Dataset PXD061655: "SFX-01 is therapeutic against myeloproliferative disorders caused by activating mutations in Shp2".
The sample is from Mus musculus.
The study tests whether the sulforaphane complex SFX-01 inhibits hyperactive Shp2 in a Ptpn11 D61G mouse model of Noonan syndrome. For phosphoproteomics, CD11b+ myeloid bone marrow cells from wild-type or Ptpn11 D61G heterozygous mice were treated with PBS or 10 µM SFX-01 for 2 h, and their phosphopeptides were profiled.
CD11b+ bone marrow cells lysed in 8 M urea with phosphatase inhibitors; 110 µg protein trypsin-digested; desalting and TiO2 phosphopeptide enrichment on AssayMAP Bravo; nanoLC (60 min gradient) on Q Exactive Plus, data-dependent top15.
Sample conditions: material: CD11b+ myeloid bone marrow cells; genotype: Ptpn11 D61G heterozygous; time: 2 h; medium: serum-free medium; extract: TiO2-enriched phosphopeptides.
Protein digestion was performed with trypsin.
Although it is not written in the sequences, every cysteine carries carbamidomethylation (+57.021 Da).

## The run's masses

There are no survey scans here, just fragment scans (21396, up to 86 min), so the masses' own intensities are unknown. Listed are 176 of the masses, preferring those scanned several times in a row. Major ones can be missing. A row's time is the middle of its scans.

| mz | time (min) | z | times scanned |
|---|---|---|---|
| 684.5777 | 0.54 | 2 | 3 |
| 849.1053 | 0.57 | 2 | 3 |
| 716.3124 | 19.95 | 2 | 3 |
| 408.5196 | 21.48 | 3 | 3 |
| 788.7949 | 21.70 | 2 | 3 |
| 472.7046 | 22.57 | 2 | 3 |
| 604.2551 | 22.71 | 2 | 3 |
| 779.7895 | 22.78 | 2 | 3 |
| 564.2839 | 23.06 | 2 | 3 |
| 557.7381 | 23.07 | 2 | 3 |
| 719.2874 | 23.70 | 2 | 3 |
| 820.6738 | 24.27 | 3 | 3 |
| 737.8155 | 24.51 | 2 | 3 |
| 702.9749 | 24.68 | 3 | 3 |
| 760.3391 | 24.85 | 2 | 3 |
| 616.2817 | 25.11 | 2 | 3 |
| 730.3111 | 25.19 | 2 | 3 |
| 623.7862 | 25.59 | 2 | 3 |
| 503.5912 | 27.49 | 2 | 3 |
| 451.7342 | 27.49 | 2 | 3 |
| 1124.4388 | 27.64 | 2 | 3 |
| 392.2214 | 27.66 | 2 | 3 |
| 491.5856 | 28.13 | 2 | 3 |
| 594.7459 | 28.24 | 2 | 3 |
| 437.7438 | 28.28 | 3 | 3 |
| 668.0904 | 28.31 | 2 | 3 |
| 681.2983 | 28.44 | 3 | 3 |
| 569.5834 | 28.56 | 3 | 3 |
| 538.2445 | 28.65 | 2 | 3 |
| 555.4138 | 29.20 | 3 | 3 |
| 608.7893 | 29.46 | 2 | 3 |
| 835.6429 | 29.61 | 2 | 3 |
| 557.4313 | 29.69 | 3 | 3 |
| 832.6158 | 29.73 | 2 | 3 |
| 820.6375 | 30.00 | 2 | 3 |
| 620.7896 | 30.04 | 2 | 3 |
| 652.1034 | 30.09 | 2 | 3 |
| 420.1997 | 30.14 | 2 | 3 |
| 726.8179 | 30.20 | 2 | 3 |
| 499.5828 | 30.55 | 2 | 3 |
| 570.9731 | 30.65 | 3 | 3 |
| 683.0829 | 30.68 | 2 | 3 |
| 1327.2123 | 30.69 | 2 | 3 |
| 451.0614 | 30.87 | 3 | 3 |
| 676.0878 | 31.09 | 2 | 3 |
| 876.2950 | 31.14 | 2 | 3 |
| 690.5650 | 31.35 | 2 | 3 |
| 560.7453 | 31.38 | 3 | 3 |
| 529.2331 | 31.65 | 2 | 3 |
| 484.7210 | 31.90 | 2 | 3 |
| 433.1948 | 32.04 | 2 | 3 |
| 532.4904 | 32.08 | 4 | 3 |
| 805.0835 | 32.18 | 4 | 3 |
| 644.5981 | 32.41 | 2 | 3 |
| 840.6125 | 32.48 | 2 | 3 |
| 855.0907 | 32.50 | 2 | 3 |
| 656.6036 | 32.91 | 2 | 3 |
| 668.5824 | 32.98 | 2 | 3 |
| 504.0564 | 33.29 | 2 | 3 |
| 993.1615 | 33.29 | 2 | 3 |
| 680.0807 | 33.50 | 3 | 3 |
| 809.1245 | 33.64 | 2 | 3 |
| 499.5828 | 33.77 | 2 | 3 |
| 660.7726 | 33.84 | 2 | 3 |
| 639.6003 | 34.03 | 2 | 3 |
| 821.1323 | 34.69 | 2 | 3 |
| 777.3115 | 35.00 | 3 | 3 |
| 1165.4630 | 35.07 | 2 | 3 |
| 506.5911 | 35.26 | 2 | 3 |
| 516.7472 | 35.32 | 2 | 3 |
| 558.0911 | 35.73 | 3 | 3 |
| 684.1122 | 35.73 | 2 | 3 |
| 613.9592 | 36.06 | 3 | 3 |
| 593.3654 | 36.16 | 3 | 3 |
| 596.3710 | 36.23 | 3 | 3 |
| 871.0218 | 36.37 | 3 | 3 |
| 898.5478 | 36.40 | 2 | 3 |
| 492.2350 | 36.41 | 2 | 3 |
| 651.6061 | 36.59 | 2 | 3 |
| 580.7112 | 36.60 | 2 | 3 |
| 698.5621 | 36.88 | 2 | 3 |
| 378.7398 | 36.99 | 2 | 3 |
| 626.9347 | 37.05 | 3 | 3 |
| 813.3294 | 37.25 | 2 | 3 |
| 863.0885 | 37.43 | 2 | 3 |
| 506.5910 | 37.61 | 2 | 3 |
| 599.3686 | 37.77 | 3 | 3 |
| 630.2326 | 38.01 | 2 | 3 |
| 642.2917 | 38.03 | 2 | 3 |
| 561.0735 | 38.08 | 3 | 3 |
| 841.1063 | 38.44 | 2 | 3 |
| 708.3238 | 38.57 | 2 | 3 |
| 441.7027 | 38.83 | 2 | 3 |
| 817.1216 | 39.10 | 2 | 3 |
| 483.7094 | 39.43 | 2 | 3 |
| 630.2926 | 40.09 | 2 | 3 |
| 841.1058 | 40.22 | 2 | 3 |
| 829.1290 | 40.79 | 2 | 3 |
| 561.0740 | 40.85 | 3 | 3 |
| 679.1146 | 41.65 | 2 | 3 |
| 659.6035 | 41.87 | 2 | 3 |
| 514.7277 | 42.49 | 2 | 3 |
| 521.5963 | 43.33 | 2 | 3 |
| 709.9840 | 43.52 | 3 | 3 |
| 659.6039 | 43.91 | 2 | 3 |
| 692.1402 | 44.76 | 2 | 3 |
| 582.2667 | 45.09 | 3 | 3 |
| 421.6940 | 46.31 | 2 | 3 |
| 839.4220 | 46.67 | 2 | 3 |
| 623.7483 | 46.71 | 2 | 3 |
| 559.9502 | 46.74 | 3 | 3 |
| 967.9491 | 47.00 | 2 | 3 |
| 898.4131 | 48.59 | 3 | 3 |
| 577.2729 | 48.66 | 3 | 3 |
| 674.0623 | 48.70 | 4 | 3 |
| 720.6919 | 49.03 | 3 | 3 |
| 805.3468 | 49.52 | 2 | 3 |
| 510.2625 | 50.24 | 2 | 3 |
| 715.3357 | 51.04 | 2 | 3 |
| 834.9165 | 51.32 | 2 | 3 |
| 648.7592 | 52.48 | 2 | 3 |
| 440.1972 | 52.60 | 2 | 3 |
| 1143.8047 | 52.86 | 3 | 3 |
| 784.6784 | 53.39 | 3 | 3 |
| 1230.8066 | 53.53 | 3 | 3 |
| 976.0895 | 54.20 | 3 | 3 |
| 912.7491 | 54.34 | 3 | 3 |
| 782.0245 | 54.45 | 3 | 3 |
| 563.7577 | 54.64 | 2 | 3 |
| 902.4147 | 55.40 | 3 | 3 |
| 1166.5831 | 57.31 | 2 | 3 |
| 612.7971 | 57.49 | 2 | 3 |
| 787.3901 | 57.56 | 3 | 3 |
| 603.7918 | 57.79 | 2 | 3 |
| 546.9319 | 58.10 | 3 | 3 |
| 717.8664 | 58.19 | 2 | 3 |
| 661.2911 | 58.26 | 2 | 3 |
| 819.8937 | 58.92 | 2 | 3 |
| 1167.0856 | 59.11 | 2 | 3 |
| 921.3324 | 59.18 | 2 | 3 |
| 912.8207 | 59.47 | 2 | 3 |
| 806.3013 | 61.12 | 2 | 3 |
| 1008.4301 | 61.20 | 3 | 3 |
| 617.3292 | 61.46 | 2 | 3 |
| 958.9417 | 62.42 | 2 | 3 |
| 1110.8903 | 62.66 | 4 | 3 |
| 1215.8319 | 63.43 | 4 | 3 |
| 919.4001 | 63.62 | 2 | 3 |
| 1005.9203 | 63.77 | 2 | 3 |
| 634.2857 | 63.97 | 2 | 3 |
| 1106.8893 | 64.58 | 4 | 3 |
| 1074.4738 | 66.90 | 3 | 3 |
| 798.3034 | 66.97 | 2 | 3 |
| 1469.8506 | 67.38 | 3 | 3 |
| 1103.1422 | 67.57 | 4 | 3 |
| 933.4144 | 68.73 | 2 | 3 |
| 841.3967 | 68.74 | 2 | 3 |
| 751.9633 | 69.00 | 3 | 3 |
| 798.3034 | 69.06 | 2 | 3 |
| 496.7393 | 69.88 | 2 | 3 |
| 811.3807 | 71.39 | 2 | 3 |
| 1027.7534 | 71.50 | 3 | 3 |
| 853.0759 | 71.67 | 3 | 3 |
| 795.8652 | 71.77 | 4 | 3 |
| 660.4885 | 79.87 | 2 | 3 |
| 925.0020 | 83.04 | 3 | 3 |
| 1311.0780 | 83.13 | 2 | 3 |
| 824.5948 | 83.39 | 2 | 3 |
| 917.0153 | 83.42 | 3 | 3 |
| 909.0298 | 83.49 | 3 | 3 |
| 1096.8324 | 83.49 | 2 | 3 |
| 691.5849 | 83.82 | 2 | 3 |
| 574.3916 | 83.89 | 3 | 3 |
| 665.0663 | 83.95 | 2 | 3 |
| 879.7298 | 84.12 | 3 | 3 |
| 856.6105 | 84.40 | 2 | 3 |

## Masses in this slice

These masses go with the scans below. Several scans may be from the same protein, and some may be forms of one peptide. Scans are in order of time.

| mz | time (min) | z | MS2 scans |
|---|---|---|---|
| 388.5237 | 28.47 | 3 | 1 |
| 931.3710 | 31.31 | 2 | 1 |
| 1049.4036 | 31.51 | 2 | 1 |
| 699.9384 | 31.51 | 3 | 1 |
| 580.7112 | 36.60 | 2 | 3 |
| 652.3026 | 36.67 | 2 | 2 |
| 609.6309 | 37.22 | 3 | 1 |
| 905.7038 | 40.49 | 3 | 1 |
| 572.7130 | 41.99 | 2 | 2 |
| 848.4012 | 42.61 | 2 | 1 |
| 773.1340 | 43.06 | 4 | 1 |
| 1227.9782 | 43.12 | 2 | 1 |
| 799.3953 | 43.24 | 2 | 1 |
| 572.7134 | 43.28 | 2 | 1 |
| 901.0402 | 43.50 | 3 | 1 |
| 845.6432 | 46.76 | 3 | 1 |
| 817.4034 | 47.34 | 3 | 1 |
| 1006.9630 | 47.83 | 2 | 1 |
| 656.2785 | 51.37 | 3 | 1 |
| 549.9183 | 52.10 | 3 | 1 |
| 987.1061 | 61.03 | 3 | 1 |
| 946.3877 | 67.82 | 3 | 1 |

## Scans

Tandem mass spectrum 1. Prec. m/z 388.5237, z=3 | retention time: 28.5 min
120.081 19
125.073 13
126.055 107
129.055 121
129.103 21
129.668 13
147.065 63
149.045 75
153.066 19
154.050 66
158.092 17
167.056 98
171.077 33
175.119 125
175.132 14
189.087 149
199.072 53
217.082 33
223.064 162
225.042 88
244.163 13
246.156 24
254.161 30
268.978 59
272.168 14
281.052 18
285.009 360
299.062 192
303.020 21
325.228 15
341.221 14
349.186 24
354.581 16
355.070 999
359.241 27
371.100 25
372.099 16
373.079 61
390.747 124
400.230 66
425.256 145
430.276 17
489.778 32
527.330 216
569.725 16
Assigned peaks: 175.119 -> y1, 246.156 -> y2, 359.241 -> y3, 430.276 -> y4, 527.330 -> y5, 390.747 -> y7 2+, 217.082 -> b2, 158.092 -> y1-NH3, 425.256 -> y8-H3PO4 2+, 489.778 -> y9-H3PO4 2+, 199.072 -> b2-H2O, 189.087 -> a2
Best hit: SES[+79.9663]PRPALAR 99%
From: Na(+)/H(+) exchange regulatory cofactor NHE-RF1 (Nherf1, P70441)

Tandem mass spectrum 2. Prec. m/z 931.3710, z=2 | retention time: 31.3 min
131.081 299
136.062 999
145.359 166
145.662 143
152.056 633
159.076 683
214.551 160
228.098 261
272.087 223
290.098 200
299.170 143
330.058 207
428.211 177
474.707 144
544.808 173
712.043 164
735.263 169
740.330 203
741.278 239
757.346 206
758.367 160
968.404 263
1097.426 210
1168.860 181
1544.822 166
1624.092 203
Assigned peaks: 741.278 -> y6, 968.404 -> y8, 159.076 -> b2, 428.211 -> y4-H3PO4, 757.346 -> y7-H3PO4, 228.098 -> b3-H2O, 131.081 -> a2, 272.087 -> internal SSD-H2O, 290.098 -> internal SSD
Best hit: SASSDTSEELNSQDS[+79.9663]PK 85%; alternatively another sequence or form 15%
From: Na(+)/H(+) exchange regulatory cofactor NHE-RF1 (Nherf1, P70441)

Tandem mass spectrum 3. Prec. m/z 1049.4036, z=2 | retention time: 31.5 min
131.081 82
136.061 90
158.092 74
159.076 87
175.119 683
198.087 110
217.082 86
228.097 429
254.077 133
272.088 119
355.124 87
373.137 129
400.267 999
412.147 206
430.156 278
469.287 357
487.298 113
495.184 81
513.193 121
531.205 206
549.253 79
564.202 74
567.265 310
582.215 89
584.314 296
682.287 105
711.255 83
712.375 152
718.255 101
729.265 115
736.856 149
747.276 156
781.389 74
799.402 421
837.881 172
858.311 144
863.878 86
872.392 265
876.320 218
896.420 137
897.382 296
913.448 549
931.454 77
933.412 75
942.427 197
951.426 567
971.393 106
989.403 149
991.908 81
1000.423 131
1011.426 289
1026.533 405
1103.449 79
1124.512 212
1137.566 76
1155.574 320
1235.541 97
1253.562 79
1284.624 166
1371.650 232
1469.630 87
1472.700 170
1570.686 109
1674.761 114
Assigned peaks: 175.119 -> y1, 400.267 -> y3, 567.265 -> y4, 682.287 -> y5, 897.382 -> y7, 1011.426 -> y8, 1124.512 -> y9, 1253.562 -> y10, 1469.630 -> y12, 1570.686 -> y13, 159.076 -> b2, 158.092 -> y1-NH3, 469.287 -> y4-H3PO4, 549.253 -> y4-H2O, 584.314 -> y5-H3PO4, 712.375 -> y6-H3PO4, 799.402 -> y7-H3PO4, 913.448 -> y8-H3PO4, 1026.533 -> y9-H3PO4, 1155.574 -> y10-H3PO4, 1235.541 -> y10-H2O, 1284.624 -> y11-H3PO4, 1371.650 -> y12-H3PO4, 1472.700 -> y13-H3PO4, 736.856 -> y13-H3PO4 2+, 1674.761 -> y15-H3PO4, 837.881 -> y15-H3PO4 2+, 228.097 -> b3-H3PO4, 430.156 -> b5-H3PO4, 531.205 -> b6-H3PO4, 747.276 -> b8-H3PO4, 876.320 -> b9-H3PO4, 989.403 -> b10-H3PO4, 1103.449 -> b11-H3PO4, 131.081 -> a2, 1000.423 -> p-H3PO4 2+, 217.082 -> internal DT
Best hit: SAS[+79.9663]SDTSEELNSQDS[+79.9663]PKR 98%
From: Na(+)/H(+) exchange regulatory cofactor NHE-RF1 (Nherf1, P70441)

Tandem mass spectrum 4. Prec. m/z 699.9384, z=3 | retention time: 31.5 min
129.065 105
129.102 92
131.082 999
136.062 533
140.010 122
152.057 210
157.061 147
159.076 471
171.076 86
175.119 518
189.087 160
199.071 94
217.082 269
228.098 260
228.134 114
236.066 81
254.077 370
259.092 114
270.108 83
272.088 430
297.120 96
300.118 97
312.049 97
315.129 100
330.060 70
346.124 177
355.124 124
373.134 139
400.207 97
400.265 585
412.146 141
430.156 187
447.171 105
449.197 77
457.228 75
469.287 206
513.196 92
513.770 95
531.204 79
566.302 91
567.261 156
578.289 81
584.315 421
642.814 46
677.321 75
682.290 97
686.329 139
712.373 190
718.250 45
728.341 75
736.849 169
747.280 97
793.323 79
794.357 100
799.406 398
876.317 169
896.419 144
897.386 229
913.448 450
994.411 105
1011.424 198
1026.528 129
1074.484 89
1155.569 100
The same neutral mass as scan 3, at another charge and at about the same time. The peaks in common include scan 3's b2, y1, y3, y4, y5, y7 and y8.
Assigned peaks: 175.119 -> y1, 400.265 -> y3, 567.261 -> y4, 682.290 -> y5, 897.386 -> y7, 449.197 -> y7 2+, 1011.424 -> y8, 159.076 -> b2, 469.287 -> y4-H3PO4, 584.315 -> y5-H3PO4, 712.373 -> y6-H3PO4, 793.323 -> y6-NH3, 799.406 -> y7-H3PO4, 400.207 -> y7-H3PO4 2+, 913.448 -> y8-H3PO4, 994.411 -> y8-NH3, 457.228 -> y8-H3PO4 2+, 1026.528 -> y9-H3PO4, 513.770 -> y9-H3PO4 2+, 1155.569 -> y10-H3PO4, 578.289 -> y10-H3PO4 2+, 642.814 -> y11-H3PO4 2+, 686.329 -> y12-H3PO4 2+, 736.849 -> y13-H3PO4 2+, 794.357 -> y14-H3PO4 2+, 228.098 -> b3-H3PO4, 315.129 -> b4-H3PO4, 430.156 -> b5-H3PO4, 531.204 -> b6-H3PO4, 747.280 -> b8-H3PO4, 876.317 -> b9-H3PO4, 131.082 -> a2, 171.076 -> internal TS-H2O, 189.087 -> internal TS, 199.071 -> internal DT-H2O, 217.082 -> internal DT, 228.134 -> internal LN, 259.092 -> internal EE, 346.124 -> internal SEE, 447.171 -> internal TSEE
Best hit: SAS[+79.9663]SDTSEELNSQDS[+79.9663]PKR 55%; alternatively SASS[+79.9663]DTSEELNSQDS[+79.9663]PKR 40%
From: Na(+)/H(+) exchange regulatory cofactor NHE-RF1 (Nherf1, P70441)

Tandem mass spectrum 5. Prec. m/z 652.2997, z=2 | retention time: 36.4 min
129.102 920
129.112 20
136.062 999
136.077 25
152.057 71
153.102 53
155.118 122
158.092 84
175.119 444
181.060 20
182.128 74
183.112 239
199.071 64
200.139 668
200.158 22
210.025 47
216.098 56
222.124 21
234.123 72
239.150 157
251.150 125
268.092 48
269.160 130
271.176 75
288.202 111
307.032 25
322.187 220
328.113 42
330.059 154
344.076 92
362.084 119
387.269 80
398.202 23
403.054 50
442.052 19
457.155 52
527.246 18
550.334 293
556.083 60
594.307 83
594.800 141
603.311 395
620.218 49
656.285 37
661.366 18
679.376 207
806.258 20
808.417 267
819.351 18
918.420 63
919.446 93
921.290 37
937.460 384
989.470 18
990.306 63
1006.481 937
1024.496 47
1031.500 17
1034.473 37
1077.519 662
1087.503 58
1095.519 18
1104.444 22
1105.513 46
Assigned peaks: 175.119 -> y1, 288.202 -> y2, 387.269 -> y3, 550.334 -> y4, 679.376 -> y5, 808.417 -> y6, 937.460 -> y7, 1104.444 -> y8, 200.139 -> b2, 158.092 -> y1-NH3, 271.176 -> y2-NH3, 661.366 -> y5-H2O, 919.446 -> y7-H2O, 1006.481 -> y8-H3PO4, 1077.519 -> y9-H3PO4, 182.128 -> b2-H2O, 183.112 -> b2-NH3, 269.160 -> b3-H3PO4, 398.202 -> b4-H3PO4, 527.246 -> b5-H3PO4, 656.285 -> b6-H3PO4, 819.351 -> b7-H3PO4, 918.420 -> b8-H3PO4, 1031.500 -> b9-H3PO4, 603.311 -> p-H3PO4 2+, 129.112 -> imm R, 136.077 -> imm Y
Best hit: KAS[+79.9663]EEEYVIR 99%
From: Rho guanine nucleotide exchange factor 6 (Arhgef6, Q8K4I3)

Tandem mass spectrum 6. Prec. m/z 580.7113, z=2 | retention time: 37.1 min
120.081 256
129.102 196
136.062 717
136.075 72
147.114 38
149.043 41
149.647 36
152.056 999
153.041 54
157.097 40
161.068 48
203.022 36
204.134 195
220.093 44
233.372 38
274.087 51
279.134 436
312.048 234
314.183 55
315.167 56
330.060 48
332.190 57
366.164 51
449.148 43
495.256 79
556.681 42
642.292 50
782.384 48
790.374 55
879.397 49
Assigned peaks: 147.114 -> y1, 204.134 -> y2, 332.190 -> y3, 495.256 -> y4, 642.292 -> y5, 129.102 -> y1-H2O, 314.183 -> y3-H2O, 315.167 -> y3-NH3, 782.384 -> y7-CH4SO, 274.087 -> b3-H3PO4, 120.081 -> imm F, 136.075 -> imm Y
Best hit: M[+15.9949]S[+79.9663]GFM[+15.9949]YQGK 99%
From: Rho guanine nucleotide exchange factor 6 (Arhgef6, Q8K4I3)

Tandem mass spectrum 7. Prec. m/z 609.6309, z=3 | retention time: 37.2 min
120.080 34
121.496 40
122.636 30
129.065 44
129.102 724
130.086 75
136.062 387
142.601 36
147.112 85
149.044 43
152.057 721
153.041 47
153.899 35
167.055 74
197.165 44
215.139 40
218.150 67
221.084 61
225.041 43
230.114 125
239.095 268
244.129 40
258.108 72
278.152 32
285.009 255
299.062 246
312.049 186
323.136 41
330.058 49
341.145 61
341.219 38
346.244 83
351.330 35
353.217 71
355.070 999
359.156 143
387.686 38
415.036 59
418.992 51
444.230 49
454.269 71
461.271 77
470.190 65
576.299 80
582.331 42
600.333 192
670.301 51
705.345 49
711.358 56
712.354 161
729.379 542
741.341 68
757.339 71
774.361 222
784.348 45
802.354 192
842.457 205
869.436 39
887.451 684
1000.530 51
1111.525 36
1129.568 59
Assigned peaks: 147.112 -> y1, 218.150 -> y2, 346.244 -> y3, 461.271 -> y4, 576.299 -> y5, 705.345 -> y6, 600.333 -> b5, 729.379 -> b6, 842.457 -> b7, 129.102 -> y1-H2O, 130.086 -> y1-NH3, 774.361 -> y7-H3PO4, 387.686 -> y7-H3PO4 2+, 887.451 -> y8-H3PO4, 444.230 -> y8-H3PO4 2+, 1000.530 -> y9-H3PO4, 1129.568 -> y10-H3PO4, 784.348 -> y13-H2O 2+, 353.217 -> b3-H2O, 454.269 -> b4-H2O, 582.331 -> b5-H2O, 711.358 -> b6-H2O, 712.354 -> b6-NH3, 341.145 -> internal ETQ-H2O, 359.156 -> internal ETQ
Best hit: KLETQEILS[+79.9663]EDDKAK 99%
From: Bromodomain adjacent to zinc finger domain protein 2A (Baz2a, Q91YE5)

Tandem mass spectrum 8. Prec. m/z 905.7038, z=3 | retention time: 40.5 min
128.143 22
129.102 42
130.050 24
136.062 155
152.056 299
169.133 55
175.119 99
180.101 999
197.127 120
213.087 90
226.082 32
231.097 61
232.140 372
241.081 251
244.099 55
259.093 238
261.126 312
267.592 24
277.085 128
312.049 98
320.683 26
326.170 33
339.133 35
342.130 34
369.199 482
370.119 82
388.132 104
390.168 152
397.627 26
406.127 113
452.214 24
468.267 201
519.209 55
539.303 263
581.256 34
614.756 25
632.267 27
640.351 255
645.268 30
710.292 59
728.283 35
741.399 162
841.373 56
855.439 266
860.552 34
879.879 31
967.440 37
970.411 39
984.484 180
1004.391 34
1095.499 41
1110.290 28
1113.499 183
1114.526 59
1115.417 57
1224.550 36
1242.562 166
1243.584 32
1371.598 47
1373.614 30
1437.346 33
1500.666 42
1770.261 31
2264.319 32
Assigned peaks: 175.119 -> y1, 232.140 -> y2, 369.199 -> y3, 468.267 -> y4, 539.303 -> y5, 640.351 -> y6, 741.399 -> y7, 855.439 -> y8, 984.484 -> y9, 1242.562 -> y11, 1500.666 -> y13, 879.879 -> y15 2+, 261.126 -> b2, 390.168 -> b3, 519.209 -> b4, 1224.550 -> y11-H2O, 197.127 -> b2-CH4SO, 326.170 -> b3-CH4SO, 213.087 -> internal ET-H2O, 231.097 -> internal ET, 241.081 -> internal EE-H2O, 259.093 -> internal EE, 277.085 -> internal M[+15.9949]E, 388.132 -> internal EEE, 406.127 -> internal M[+15.9949]EE
Best hit: IM[+15.9949]EETS[+79.9663]GIEEEEEEENTTAVHGR 75%; alternatively IM[+15.9949]EET[+79.9663]SGIEEEEEEENTTAVHGR 25%
From: Bromodomain adjacent to zinc finger domain protein 2A (Baz2a, Q91YE5)

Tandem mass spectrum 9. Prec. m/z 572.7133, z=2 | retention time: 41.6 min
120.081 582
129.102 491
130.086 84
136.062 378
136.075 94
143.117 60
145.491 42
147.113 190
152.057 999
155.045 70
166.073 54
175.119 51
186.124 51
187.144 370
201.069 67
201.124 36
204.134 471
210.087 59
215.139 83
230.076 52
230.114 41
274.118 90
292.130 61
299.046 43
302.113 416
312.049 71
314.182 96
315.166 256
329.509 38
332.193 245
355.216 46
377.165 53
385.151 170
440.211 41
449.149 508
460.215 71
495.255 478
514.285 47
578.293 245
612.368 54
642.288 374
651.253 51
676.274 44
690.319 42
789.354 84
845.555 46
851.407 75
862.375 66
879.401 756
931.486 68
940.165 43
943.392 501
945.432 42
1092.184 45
Relative to scan 6, this peptide measures about 16.00 Da lighter. Recurring here: that scan's y1, y2, y3, y4 and y5.
Assigned peaks: 147.113 -> y1, 204.134 -> y2, 332.193 -> y3, 495.255 -> y4, 642.288 -> y5, 789.354 -> y6, 299.046 -> b2, 129.102 -> y1-H2O, 130.086 -> y1-NH3, 186.124 -> y2-H2O, 314.182 -> y3-H2O, 315.166 -> y3-NH3, 578.293 -> y5-CH4SO, 201.069 -> b2-H3PO4, 120.081 -> imm F, 136.075 -> imm Y
Best hit: MS[+79.9663]GFM[+15.9949]YQGK 99%
From: Rho guanine nucleotide exchange factor 6 (Arhgef6, Q8K4I3)

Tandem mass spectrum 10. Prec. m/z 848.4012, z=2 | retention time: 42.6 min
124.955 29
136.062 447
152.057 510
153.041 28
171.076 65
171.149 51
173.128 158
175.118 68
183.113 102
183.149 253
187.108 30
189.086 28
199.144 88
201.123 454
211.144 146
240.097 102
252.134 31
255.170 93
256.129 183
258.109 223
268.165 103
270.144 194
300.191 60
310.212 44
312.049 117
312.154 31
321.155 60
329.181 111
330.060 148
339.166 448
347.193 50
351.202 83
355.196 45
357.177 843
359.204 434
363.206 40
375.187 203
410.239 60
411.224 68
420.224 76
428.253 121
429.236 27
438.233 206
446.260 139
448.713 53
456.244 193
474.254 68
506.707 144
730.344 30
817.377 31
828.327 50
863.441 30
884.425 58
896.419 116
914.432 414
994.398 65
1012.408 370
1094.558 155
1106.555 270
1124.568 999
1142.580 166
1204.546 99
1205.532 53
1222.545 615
Assigned peaks: 175.118 -> y1, 359.204 -> y3, 828.327 -> y8, 1012.408 -> y10, 506.707 -> y10 2+, 1222.545 -> y12, 201.123 -> b2, 375.187 -> b4, 474.254 -> b5, 730.344 -> y8-H3PO4, 817.377 -> y9-H3PO4, 914.432 -> y10-H3PO4, 994.398 -> y10-H2O, 1124.568 -> y12-H3PO4, 1204.546 -> y12-H2O, 183.113 -> b2-H2O, 270.144 -> b3-H2O, 357.177 -> b4-H2O, 456.244 -> b5-H2O, 173.128 -> a2, 347.193 -> a4, 446.260 -> a5, 171.076 -> internal TS-H2O, 183.149 -> internal PL-CO, 187.108 -> internal SV, 189.086 -> internal TS, 211.144 -> internal PL, 310.212 -> internal VPL, 355.196 -> internal LPSG
Best hit: VTSSVPLPSGGTSS[+79.9663]PSR 85%; alternatively VTSSVPLPSGGTS[+79.9663]SPSR 10%; alternatively VTSSVPLPSGGT[+79.9663]SSPSR 5%
From: Sorting nexin-17 (Snx17, Q8BVL3)

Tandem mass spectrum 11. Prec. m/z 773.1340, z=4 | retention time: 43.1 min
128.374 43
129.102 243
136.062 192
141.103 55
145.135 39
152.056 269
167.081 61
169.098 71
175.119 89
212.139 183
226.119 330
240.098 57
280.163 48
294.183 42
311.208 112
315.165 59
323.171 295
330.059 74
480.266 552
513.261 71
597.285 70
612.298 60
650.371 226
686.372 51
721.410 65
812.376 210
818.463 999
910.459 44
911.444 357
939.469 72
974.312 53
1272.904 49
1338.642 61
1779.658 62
Assigned peaks: 175.119 -> y1, 480.266 -> y4, 650.371 -> y6, 721.410 -> y7, 818.463 -> y8, 1338.642 -> y25 2+, 315.165 -> b3, 612.298 -> b6, 812.376 -> b8, 911.444 -> b9, 169.098 -> b2-NH3, 226.119 -> internal PQ, 323.171 -> internal PPQ, 597.285 -> internal PAEAEV
Best hit: KGEPAEAEVPSEIKDSS[+79.9663]LPPQPAGIPAHR isolated at M+2 45%; alternatively KGEPAEAEVPSEIKDS[+79.9663]SLPPQPAGIPAHR isolated at M+2 25%; alternatively KGEPAEAEVPS[+79.9663]EIKDSSLPPQPAGIPAHR isolated at M+2 20%
From: FK506-binding protein 15 (Fkbp15, Q6P9Q6)

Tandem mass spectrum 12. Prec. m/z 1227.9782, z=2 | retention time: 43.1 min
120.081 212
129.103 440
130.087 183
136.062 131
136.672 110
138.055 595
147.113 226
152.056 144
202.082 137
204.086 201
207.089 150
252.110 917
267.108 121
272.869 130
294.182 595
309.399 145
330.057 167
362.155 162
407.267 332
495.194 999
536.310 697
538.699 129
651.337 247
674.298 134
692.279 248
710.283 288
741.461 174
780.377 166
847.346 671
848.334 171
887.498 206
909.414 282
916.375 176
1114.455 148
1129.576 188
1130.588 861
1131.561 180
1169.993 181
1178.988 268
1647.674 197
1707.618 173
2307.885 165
Assigned peaks: 147.113 -> y1, 294.182 -> y2, 407.267 -> y3, 536.310 -> y4, 651.337 -> y5, 780.377 -> y6, 909.414 -> y7, 252.110 -> b2, 495.194 -> b4, 710.283 -> b6, 847.346 -> b7, 129.103 -> y1-H2O, 130.087 -> y1-NH3, 362.155 -> b3-H2O, 692.279 -> b6-H2O, 1178.988 -> p-H3PO4 2+, 120.081 -> imm F
Best hit: HNQDSQHCS[+79.9663]LSGDEEDELFK 85%; alternatively HNQDSQHCSLS[+79.9663]GDEEDELFK 15%
From: FK506-binding protein 15 (Fkbp15, Q6P9Q6)

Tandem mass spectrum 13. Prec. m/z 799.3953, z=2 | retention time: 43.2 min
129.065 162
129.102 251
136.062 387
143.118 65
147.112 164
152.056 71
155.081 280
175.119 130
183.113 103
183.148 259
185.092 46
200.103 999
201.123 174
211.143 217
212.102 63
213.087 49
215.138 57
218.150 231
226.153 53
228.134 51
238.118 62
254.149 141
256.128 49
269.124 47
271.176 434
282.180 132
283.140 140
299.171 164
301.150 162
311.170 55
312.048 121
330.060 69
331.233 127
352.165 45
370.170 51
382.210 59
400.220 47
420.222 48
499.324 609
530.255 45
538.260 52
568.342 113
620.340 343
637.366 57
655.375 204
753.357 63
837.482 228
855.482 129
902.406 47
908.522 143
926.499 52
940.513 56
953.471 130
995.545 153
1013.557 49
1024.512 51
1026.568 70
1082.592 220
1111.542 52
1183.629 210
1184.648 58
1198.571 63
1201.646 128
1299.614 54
Assigned peaks: 147.112 -> y1, 218.150 -> y2, 331.233 -> y3, 499.324 -> y5, 753.357 -> y7, 953.471 -> y9, 1024.512 -> y10, 1111.542 -> y11, 1198.571 -> y12, 1299.614 -> y13, 129.065 -> b2, 200.103 -> b3, 299.171 -> b4, 400.220 -> b5, 129.102 -> y1-H2O, 201.123 -> y2-NH3, 568.342 -> y6-H3PO4, 655.375 -> y7-H3PO4, 855.482 -> y9-H3PO4, 1013.557 -> y11-H3PO4, 1201.646 -> y13-H3PO4, 382.210 -> b5-H2O, 271.176 -> a4, 228.134 -> internal GAV, 282.180 -> internal PAL
Best hit: AGAVTSSASLSS[+79.9663]PALAK 90%; alternatively AGAVTSSASLS[+79.9663]SPALAK 5%
From: Treacle protein (Tcof1, O08784)

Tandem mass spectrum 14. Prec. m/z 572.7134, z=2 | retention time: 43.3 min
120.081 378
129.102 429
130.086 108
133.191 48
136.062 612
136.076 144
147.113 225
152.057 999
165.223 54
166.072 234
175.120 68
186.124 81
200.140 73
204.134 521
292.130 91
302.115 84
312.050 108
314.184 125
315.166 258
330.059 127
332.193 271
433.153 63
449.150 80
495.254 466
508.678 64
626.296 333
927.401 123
The same precursor as scan 9, but 2 min later. A modification may sit on another residue here, which would move the fragments between the two sites. The peaks in common include scan 9's y1, y2, y3 and y4.
Assigned peaks: 147.113 -> y1, 204.134 -> y2, 332.193 -> y3, 495.254 -> y4, 626.296 -> y5, 129.102 -> y1-H2O, 130.086 -> y1-NH3, 186.124 -> y2-H2O, 314.184 -> y3-H2O, 315.166 -> y3-NH3, 292.130 -> internal YQ, 120.081 -> imm F, 136.076 -> imm Y
Best hit: M[+15.9949]S[+79.9663]GFMYQGK 98%
From: Rho guanine nucleotide exchange factor 6 (Arhgef6, Q8K4I3)

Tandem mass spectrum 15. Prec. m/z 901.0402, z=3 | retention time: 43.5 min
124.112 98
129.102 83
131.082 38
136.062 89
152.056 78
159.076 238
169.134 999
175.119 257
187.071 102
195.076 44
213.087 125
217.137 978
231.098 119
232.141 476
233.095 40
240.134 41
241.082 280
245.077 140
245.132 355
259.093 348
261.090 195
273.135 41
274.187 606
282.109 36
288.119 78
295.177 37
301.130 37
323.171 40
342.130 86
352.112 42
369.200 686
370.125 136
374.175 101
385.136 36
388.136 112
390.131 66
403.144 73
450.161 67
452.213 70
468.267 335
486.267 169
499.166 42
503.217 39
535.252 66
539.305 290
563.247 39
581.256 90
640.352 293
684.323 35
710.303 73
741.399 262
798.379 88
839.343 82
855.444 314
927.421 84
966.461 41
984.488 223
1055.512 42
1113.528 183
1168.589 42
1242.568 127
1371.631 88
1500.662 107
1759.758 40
Assigned peaks: 175.119 -> y1, 232.141 -> y2, 369.200 -> y3, 468.267 -> y4, 539.305 -> y5, 640.352 -> y6, 741.399 -> y7, 855.444 -> y8, 984.488 -> y9, 1113.528 -> y10, 1242.568 -> y11, 1500.662 -> y13, 245.132 -> b2, 374.175 -> b3, 503.217 -> b4, 217.137 -> a2, 213.087 -> internal ET-H2O, 231.098 -> internal ET, 233.095 -> internal ME-CO, 241.082 -> internal EE-H2O, 259.093 -> internal EE, 261.090 -> internal ME, 370.125 -> internal EEE-H2O, 388.136 -> internal EEE, 390.131 -> internal MEE
Best hit: IMEETS[+79.9663]GIEEEEEEENTTAVHGR isolated at M+2 65%; alternatively IMEET[+79.9663]SGIEEEEEEENTTAVHGR isolated at M+2 35%
From: Bromodomain adjacent to zinc finger domain protein 2A (Baz2a, Q91YE5)

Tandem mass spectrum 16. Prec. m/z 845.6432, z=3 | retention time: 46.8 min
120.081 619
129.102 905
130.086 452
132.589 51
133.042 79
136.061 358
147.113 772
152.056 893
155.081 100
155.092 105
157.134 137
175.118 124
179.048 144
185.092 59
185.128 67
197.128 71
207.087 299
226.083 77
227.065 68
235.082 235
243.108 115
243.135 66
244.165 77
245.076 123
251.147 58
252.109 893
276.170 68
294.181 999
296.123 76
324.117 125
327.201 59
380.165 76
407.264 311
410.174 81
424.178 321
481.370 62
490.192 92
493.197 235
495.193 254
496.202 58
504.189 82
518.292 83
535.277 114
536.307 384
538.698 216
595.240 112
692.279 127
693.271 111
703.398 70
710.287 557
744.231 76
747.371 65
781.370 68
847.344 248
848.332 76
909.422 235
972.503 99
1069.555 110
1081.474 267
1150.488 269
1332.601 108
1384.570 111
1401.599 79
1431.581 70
Against scan 12, this peptide measures about 79.97 Da heavier. The peaks in common include that scan's b4, b6, b7, y1, y2, y3, y4 and y7.
Assigned peaks: 147.113 -> y1, 294.181 -> y2, 407.264 -> y3, 536.307 -> y4, 909.422 -> y7, 1081.474 -> y9, 252.109 -> b2, 380.165 -> b3, 495.193 -> b4, 710.287 -> b6, 847.344 -> b7, 424.178 -> b7 2+, 504.189 -> b8 2+, 129.102 -> y1-H2O, 130.086 -> y1-NH3, 276.170 -> y2-H2O, 518.292 -> y4-H2O, 1150.488 -> y10-H3PO4, 235.082 -> b2-NH3, 692.279 -> b6-H2O, 693.271 -> b6-NH3, 538.698 -> b9-H3PO4 2+, 595.240 -> b10-H3PO4 2+, 227.065 -> internal DE-H2O, 243.108 -> internal NQ, 243.135 -> internal EL, 245.076 -> internal DE, 120.081 -> imm F, 133.042 -> imm C(cam)
Best hit: HNQDSQHCS[+79.9663]LS[+79.9663]GDEEDELFK 99%
From: FK506-binding protein 15 (Fkbp15, Q6P9Q6)

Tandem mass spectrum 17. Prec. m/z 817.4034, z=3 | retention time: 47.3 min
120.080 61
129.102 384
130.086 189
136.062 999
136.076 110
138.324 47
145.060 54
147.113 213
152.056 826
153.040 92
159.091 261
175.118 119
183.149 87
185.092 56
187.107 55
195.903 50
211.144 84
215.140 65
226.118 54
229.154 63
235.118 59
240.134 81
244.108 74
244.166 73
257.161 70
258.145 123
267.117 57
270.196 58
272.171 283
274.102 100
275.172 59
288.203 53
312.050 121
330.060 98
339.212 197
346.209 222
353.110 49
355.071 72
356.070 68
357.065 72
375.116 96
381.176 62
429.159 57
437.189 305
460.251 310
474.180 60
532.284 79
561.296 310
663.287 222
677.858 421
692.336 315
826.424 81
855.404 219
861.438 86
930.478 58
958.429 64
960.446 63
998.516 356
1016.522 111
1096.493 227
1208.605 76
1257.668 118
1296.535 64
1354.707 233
Assigned peaks: 147.113 -> y1, 275.172 -> y2, 346.209 -> y3, 532.284 -> y4, 1257.668 -> y13, 1354.707 -> y14, 677.858 -> y14 2+, 270.196 -> b2, 437.189 -> b3, 663.287 -> b5, 1096.493 -> b9, 129.102 -> y1-H2O, 130.086 -> y1-NH3, 257.161 -> y2-H2O, 258.145 -> y2-NH3, 339.212 -> b3-H3PO4, 998.516 -> b9-H3PO4, 159.091 -> imm W
Best hit: LRS[+79.9663]PEPQAHPPSGSGGLLGWAQK 90%
From: Tankyrase 1 binding protein 1 (Tnks1bp1, A0A571BEG9)

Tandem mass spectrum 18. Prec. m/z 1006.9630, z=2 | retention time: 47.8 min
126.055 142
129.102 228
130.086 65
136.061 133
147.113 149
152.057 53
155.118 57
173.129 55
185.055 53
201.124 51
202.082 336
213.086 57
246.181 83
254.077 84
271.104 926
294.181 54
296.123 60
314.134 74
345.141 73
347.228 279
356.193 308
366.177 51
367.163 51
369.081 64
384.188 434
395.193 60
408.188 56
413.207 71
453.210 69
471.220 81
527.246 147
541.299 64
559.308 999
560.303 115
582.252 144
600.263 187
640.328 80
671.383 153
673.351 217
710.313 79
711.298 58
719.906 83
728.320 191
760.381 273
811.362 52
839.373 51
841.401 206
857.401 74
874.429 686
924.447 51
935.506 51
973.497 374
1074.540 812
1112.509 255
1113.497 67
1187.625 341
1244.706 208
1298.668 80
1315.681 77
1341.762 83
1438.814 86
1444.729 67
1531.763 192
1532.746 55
Assigned peaks: 147.113 -> y1, 246.181 -> y2, 347.228 -> y3, 559.308 -> y5, 673.351 -> y6, 760.381 -> y7, 874.429 -> y8, 973.497 -> y9, 1074.540 -> y10, 1187.625 -> y11, 1315.681 -> y12, 1444.729 -> y13, 1531.763 -> y14, 202.082 -> b2, 369.081 -> b3, 129.102 -> y1-H2O, 130.086 -> y1-NH3, 541.299 -> y5-H2O, 857.401 -> y8-NH3, 1298.668 -> y12-NH3, 185.055 -> b2-NH3, 271.104 -> b3-H3PO4, 384.188 -> b4-H3PO4, 471.220 -> b5-H3PO4, 600.263 -> b6-H3PO4, 728.320 -> b7-H3PO4, 841.401 -> b8-H3PO4, 173.129 -> internal LS-CO, 201.124 -> internal LS, 213.086 -> internal PD, 296.123 -> internal PDT-H2O, 314.134 -> internal PDT, 345.141 -> internal SEQ
Best hit: SNS[+79.9663]LSEQLTVNSNPDTVK 98%
From: FK506-binding protein 15 (Fkbp15, Q6P9Q6)

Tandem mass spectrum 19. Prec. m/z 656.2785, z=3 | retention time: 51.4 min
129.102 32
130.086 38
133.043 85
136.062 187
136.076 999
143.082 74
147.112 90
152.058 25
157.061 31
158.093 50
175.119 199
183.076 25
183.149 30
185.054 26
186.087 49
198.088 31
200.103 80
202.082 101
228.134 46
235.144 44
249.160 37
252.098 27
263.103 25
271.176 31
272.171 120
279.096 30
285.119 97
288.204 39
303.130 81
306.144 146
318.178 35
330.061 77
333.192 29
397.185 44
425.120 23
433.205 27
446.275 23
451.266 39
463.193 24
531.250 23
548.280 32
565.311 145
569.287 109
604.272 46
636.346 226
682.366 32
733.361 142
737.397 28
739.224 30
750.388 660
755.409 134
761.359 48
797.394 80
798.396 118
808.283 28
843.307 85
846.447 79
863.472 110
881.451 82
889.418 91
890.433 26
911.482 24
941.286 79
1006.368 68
Assigned peaks: 175.119 -> y1, 288.204 -> y2, 451.266 -> y3, 565.311 -> y4, 636.346 -> y5, 750.388 -> y6, 863.472 -> y7, 200.103 -> b2, 739.224 -> b6, 941.286 -> b8, 158.093 -> y1-NH3, 271.176 -> y2-NH3, 548.280 -> y4-NH3, 733.361 -> y6-NH3, 846.447 -> y7-NH3, 183.076 -> b2-NH3, 397.185 -> b4-H3PO4, 843.307 -> b8-H3PO4, 1006.368 -> b9-H3PO4, 186.087 -> internal NA, 228.134 -> internal IN, 279.096 -> internal DY, 463.193 -> internal NANY, 136.076 -> imm Y
Best hit: AQS[+79.9663]QEDSDYINANYIR 80%; alternatively AQSQEDS[+79.9663]DYINANYIR 20%
From: Tyrosine-protein phosphatase non-receptor type 7 (Ptpn7, Q8BUM3)

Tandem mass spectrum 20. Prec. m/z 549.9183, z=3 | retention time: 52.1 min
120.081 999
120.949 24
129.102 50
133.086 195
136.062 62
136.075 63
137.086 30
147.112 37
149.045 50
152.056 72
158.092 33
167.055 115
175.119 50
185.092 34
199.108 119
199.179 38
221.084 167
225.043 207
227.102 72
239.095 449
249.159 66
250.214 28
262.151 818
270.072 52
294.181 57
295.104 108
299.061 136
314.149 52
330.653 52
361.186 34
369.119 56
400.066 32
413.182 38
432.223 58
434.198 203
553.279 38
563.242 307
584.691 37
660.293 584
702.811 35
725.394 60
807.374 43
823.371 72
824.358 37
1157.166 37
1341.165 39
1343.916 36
Assigned peaks: 175.119 -> y1, 262.151 -> y2, 434.198 -> y4, 563.242 -> y5, 660.293 -> y6, 330.653 -> y6 2+, 807.374 -> y7, 158.092 -> y1-NH3, 199.108 -> b2-NH3, 432.223 -> b4-H3PO4, 823.371 -> b7-H2O, 824.358 -> b7-NH3, 227.102 -> internal PE, 120.081 -> imm F
Best hit: KSS[+79.9663]FPLTFPEGDSR 60%; alternatively KS[+79.9663]SFPLTFPEGDSR 25%; alternatively KSSFPLT[+79.9663]FPEGDSR 10%
From: Bromodomain adjacent to zinc finger domain protein 2A (Baz2a, Q91YE5)

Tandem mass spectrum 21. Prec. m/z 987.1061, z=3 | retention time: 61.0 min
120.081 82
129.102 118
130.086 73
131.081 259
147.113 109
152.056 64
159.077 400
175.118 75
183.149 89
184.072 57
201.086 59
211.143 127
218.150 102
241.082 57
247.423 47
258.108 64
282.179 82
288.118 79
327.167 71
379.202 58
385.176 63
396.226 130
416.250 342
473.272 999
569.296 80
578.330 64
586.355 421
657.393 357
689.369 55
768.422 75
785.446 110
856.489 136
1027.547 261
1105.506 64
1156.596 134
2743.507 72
Assigned peaks: 147.113 -> y1, 218.150 -> y2, 416.250 -> y4, 473.272 -> y5, 586.355 -> y6, 657.393 -> y7, 785.446 -> y8, 856.489 -> y9, 1027.547 -> y11, 1156.596 -> y12, 159.077 -> b2, 288.118 -> b3, 385.176 -> b4, 569.296 -> b6, 129.102 -> y1-H2O, 130.086 -> y1-NH3, 768.422 -> y8-NH3, 131.081 -> a2, 183.149 -> internal PL-CO, 201.086 -> internal AE, 211.143 -> internal PL, 282.179 -> internal PLA, 327.167 -> internal GPTA, 396.226 -> internal PLAN
Best hit: SAEPLANT[+79.9663]VLAS[+79.9663]ETEEEGNAQALGPTAK isolated at M+1 55%; alternatively SAEPLANT[+79.9663]VLASET[+79.9663]EEEGNAQALGPTAK isolated at M+1 25%; alternatively SAEPLANTVLAS[+79.9663]ET[+79.9663]EEEGNAQALGPTAK isolated at M+1 20%
From: Treacle protein (Tcof1, O08784)

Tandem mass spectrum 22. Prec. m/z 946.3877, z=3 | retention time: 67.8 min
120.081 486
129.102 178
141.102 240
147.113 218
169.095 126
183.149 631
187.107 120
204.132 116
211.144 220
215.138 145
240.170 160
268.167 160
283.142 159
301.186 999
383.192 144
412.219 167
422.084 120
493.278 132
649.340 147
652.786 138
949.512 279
Assigned peaks: 147.113 -> y1, 204.132 -> y2, 301.186 -> y3, 949.512 -> y8, 129.102 -> y1-H2O, 187.107 -> y2-NH3, 412.219 -> y4-NH3, 169.095 -> b2-H3PO4, 268.167 -> b3-H3PO4, 383.192 -> b4-H3PO4, 183.149 -> internal PL-CO, 211.144 -> internal PL, 283.142 -> internal NAP, 120.081 -> imm F
Best hit: S[+79.9663]VVDMDLEDTDDGDDNAPLFYQPGK isolated at M+1 80%; alternatively SVVDMDLEDT[+79.9663]DDGDDNAPLFYQPGK isolated at M+1 5%
From: E3 ubiquitin-protein ligase UBR5 (Ubr5, Q80TP3)

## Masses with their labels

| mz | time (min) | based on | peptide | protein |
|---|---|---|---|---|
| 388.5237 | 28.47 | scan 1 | SES[+79.9663]PRPALAR | Nherf1 |
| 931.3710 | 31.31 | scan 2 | SASSDTSEELNSQDS[+79.9663]PK | Nherf1 |
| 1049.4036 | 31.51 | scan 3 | SAS[+79.9663]SDTSEELNSQDS[+79.9663]PKR | Nherf1 |
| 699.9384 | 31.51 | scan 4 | SAS[+79.9663]SDTSEELNSQDS[+79.9663]PKR (site uncertain) | Nherf1 |
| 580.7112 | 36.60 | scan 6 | M[+15.9949]S[+79.9663]GFM[+15.9949]YQGK | Arhgef6 |
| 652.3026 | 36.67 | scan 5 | KAS[+79.9663]EEEYVIR | Arhgef6 |
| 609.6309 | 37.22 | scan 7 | KLETQEILS[+79.9663]EDDKAK | Baz2a |
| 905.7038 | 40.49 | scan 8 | IM[+15.9949]EETS[+79.9663]GIEEEEEEENTTAVHGR (site uncertain) | Baz2a |
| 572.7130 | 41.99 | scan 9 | MS[+79.9663]GFM[+15.9949]YQGK | Arhgef6 |
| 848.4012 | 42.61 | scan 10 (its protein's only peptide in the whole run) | VTSSVPLPSGGTSS[+79.9663]PSR (site uncertain) | Snx17 (rests on one peptide) |
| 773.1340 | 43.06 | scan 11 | KGEPAEAEVPSEIKDSS[+79.9663]LPPQPAGIPAHR isolated at M+2 (site uncertain) | Fkbp15 |
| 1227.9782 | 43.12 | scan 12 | HNQDSQHCS[+79.9663]LSGDEEDELFK (site uncertain) | Fkbp15 |
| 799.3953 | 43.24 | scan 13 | AGAVTSSASLSS[+79.9663]PALAK (site uncertain) | Tcof1 |
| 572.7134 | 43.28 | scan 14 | M[+15.9949]S[+79.9663]GFMYQGK | Arhgef6 |
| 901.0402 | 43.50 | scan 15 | IMEETS[+79.9663]GIEEEEEEENTTAVHGR isolated at M+2 (site uncertain) | Baz2a |
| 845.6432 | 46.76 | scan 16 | HNQDSQHCS[+79.9663]LS[+79.9663]GDEEDELFK | Fkbp15 |
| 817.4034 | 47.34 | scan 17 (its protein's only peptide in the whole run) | LRS[+79.9663]PEPQAHPPSGSGGLLGWAQK | Tnks1bp1 (rests on one peptide) |
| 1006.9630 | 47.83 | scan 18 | SNS[+79.9663]LSEQLTVNSNPDTVK | Fkbp15 |
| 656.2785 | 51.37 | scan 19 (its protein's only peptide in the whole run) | AQS[+79.9663]QEDSDYINANYIR (site uncertain) | Ptpn7 (rests on one peptide) |
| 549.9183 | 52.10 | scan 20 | KSS[+79.9663]FPLTFPEGDSR (site uncertain) | Baz2a |
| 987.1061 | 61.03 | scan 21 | SAEPLANT[+79.9663]VLAS[+79.9663]ETEEEGNAQALGPTAK isolated at M+1 (site uncertain) | Tcof1 |
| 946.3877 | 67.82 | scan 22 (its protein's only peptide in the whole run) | S[+79.9663]VVDMDLEDTDDGDDNAPLFYQPGK isolated at M+1 (site uncertain) | Ubr5 (rests on one peptide) |

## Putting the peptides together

- Scans 1, 2, 3 and 4: 3 peptides of Na(+)/H(+) exchange regulatory cofactor NHE-RF1 (Nherf1, P70441). These scans cover residues 273-300 of its 355 residues.
- Scans 5, 6, 9 and 14: 2 peptides of Rho guanine nucleotide exchange factor 6 (Arhgef6, Q8K4I3). These scans cover residues 486-494 and 637-646 of its 771 residues.
- Scans 7, 8, 15 and 20: 3 peptides of Bromodomain adjacent to zinc finger domain protein 2A (Baz2a, Q91YE5). These scans cover residues 687-701, 1037-1059 and 1732-1745 of its 1889 residues.
- Scans 11, 12, 16 and 18: 3 peptides of FK506-binding protein 15 (Fkbp15, Q6P9Q6). These scans cover residues 342-359, 1002-1030 and 1149-1168 of its 1216 residues.
- Scans 13 and 21: 2 peptides of Treacle protein (Tcof1, O08784). These scans cover residues 158-185 and 582-598 of its 1320 residues.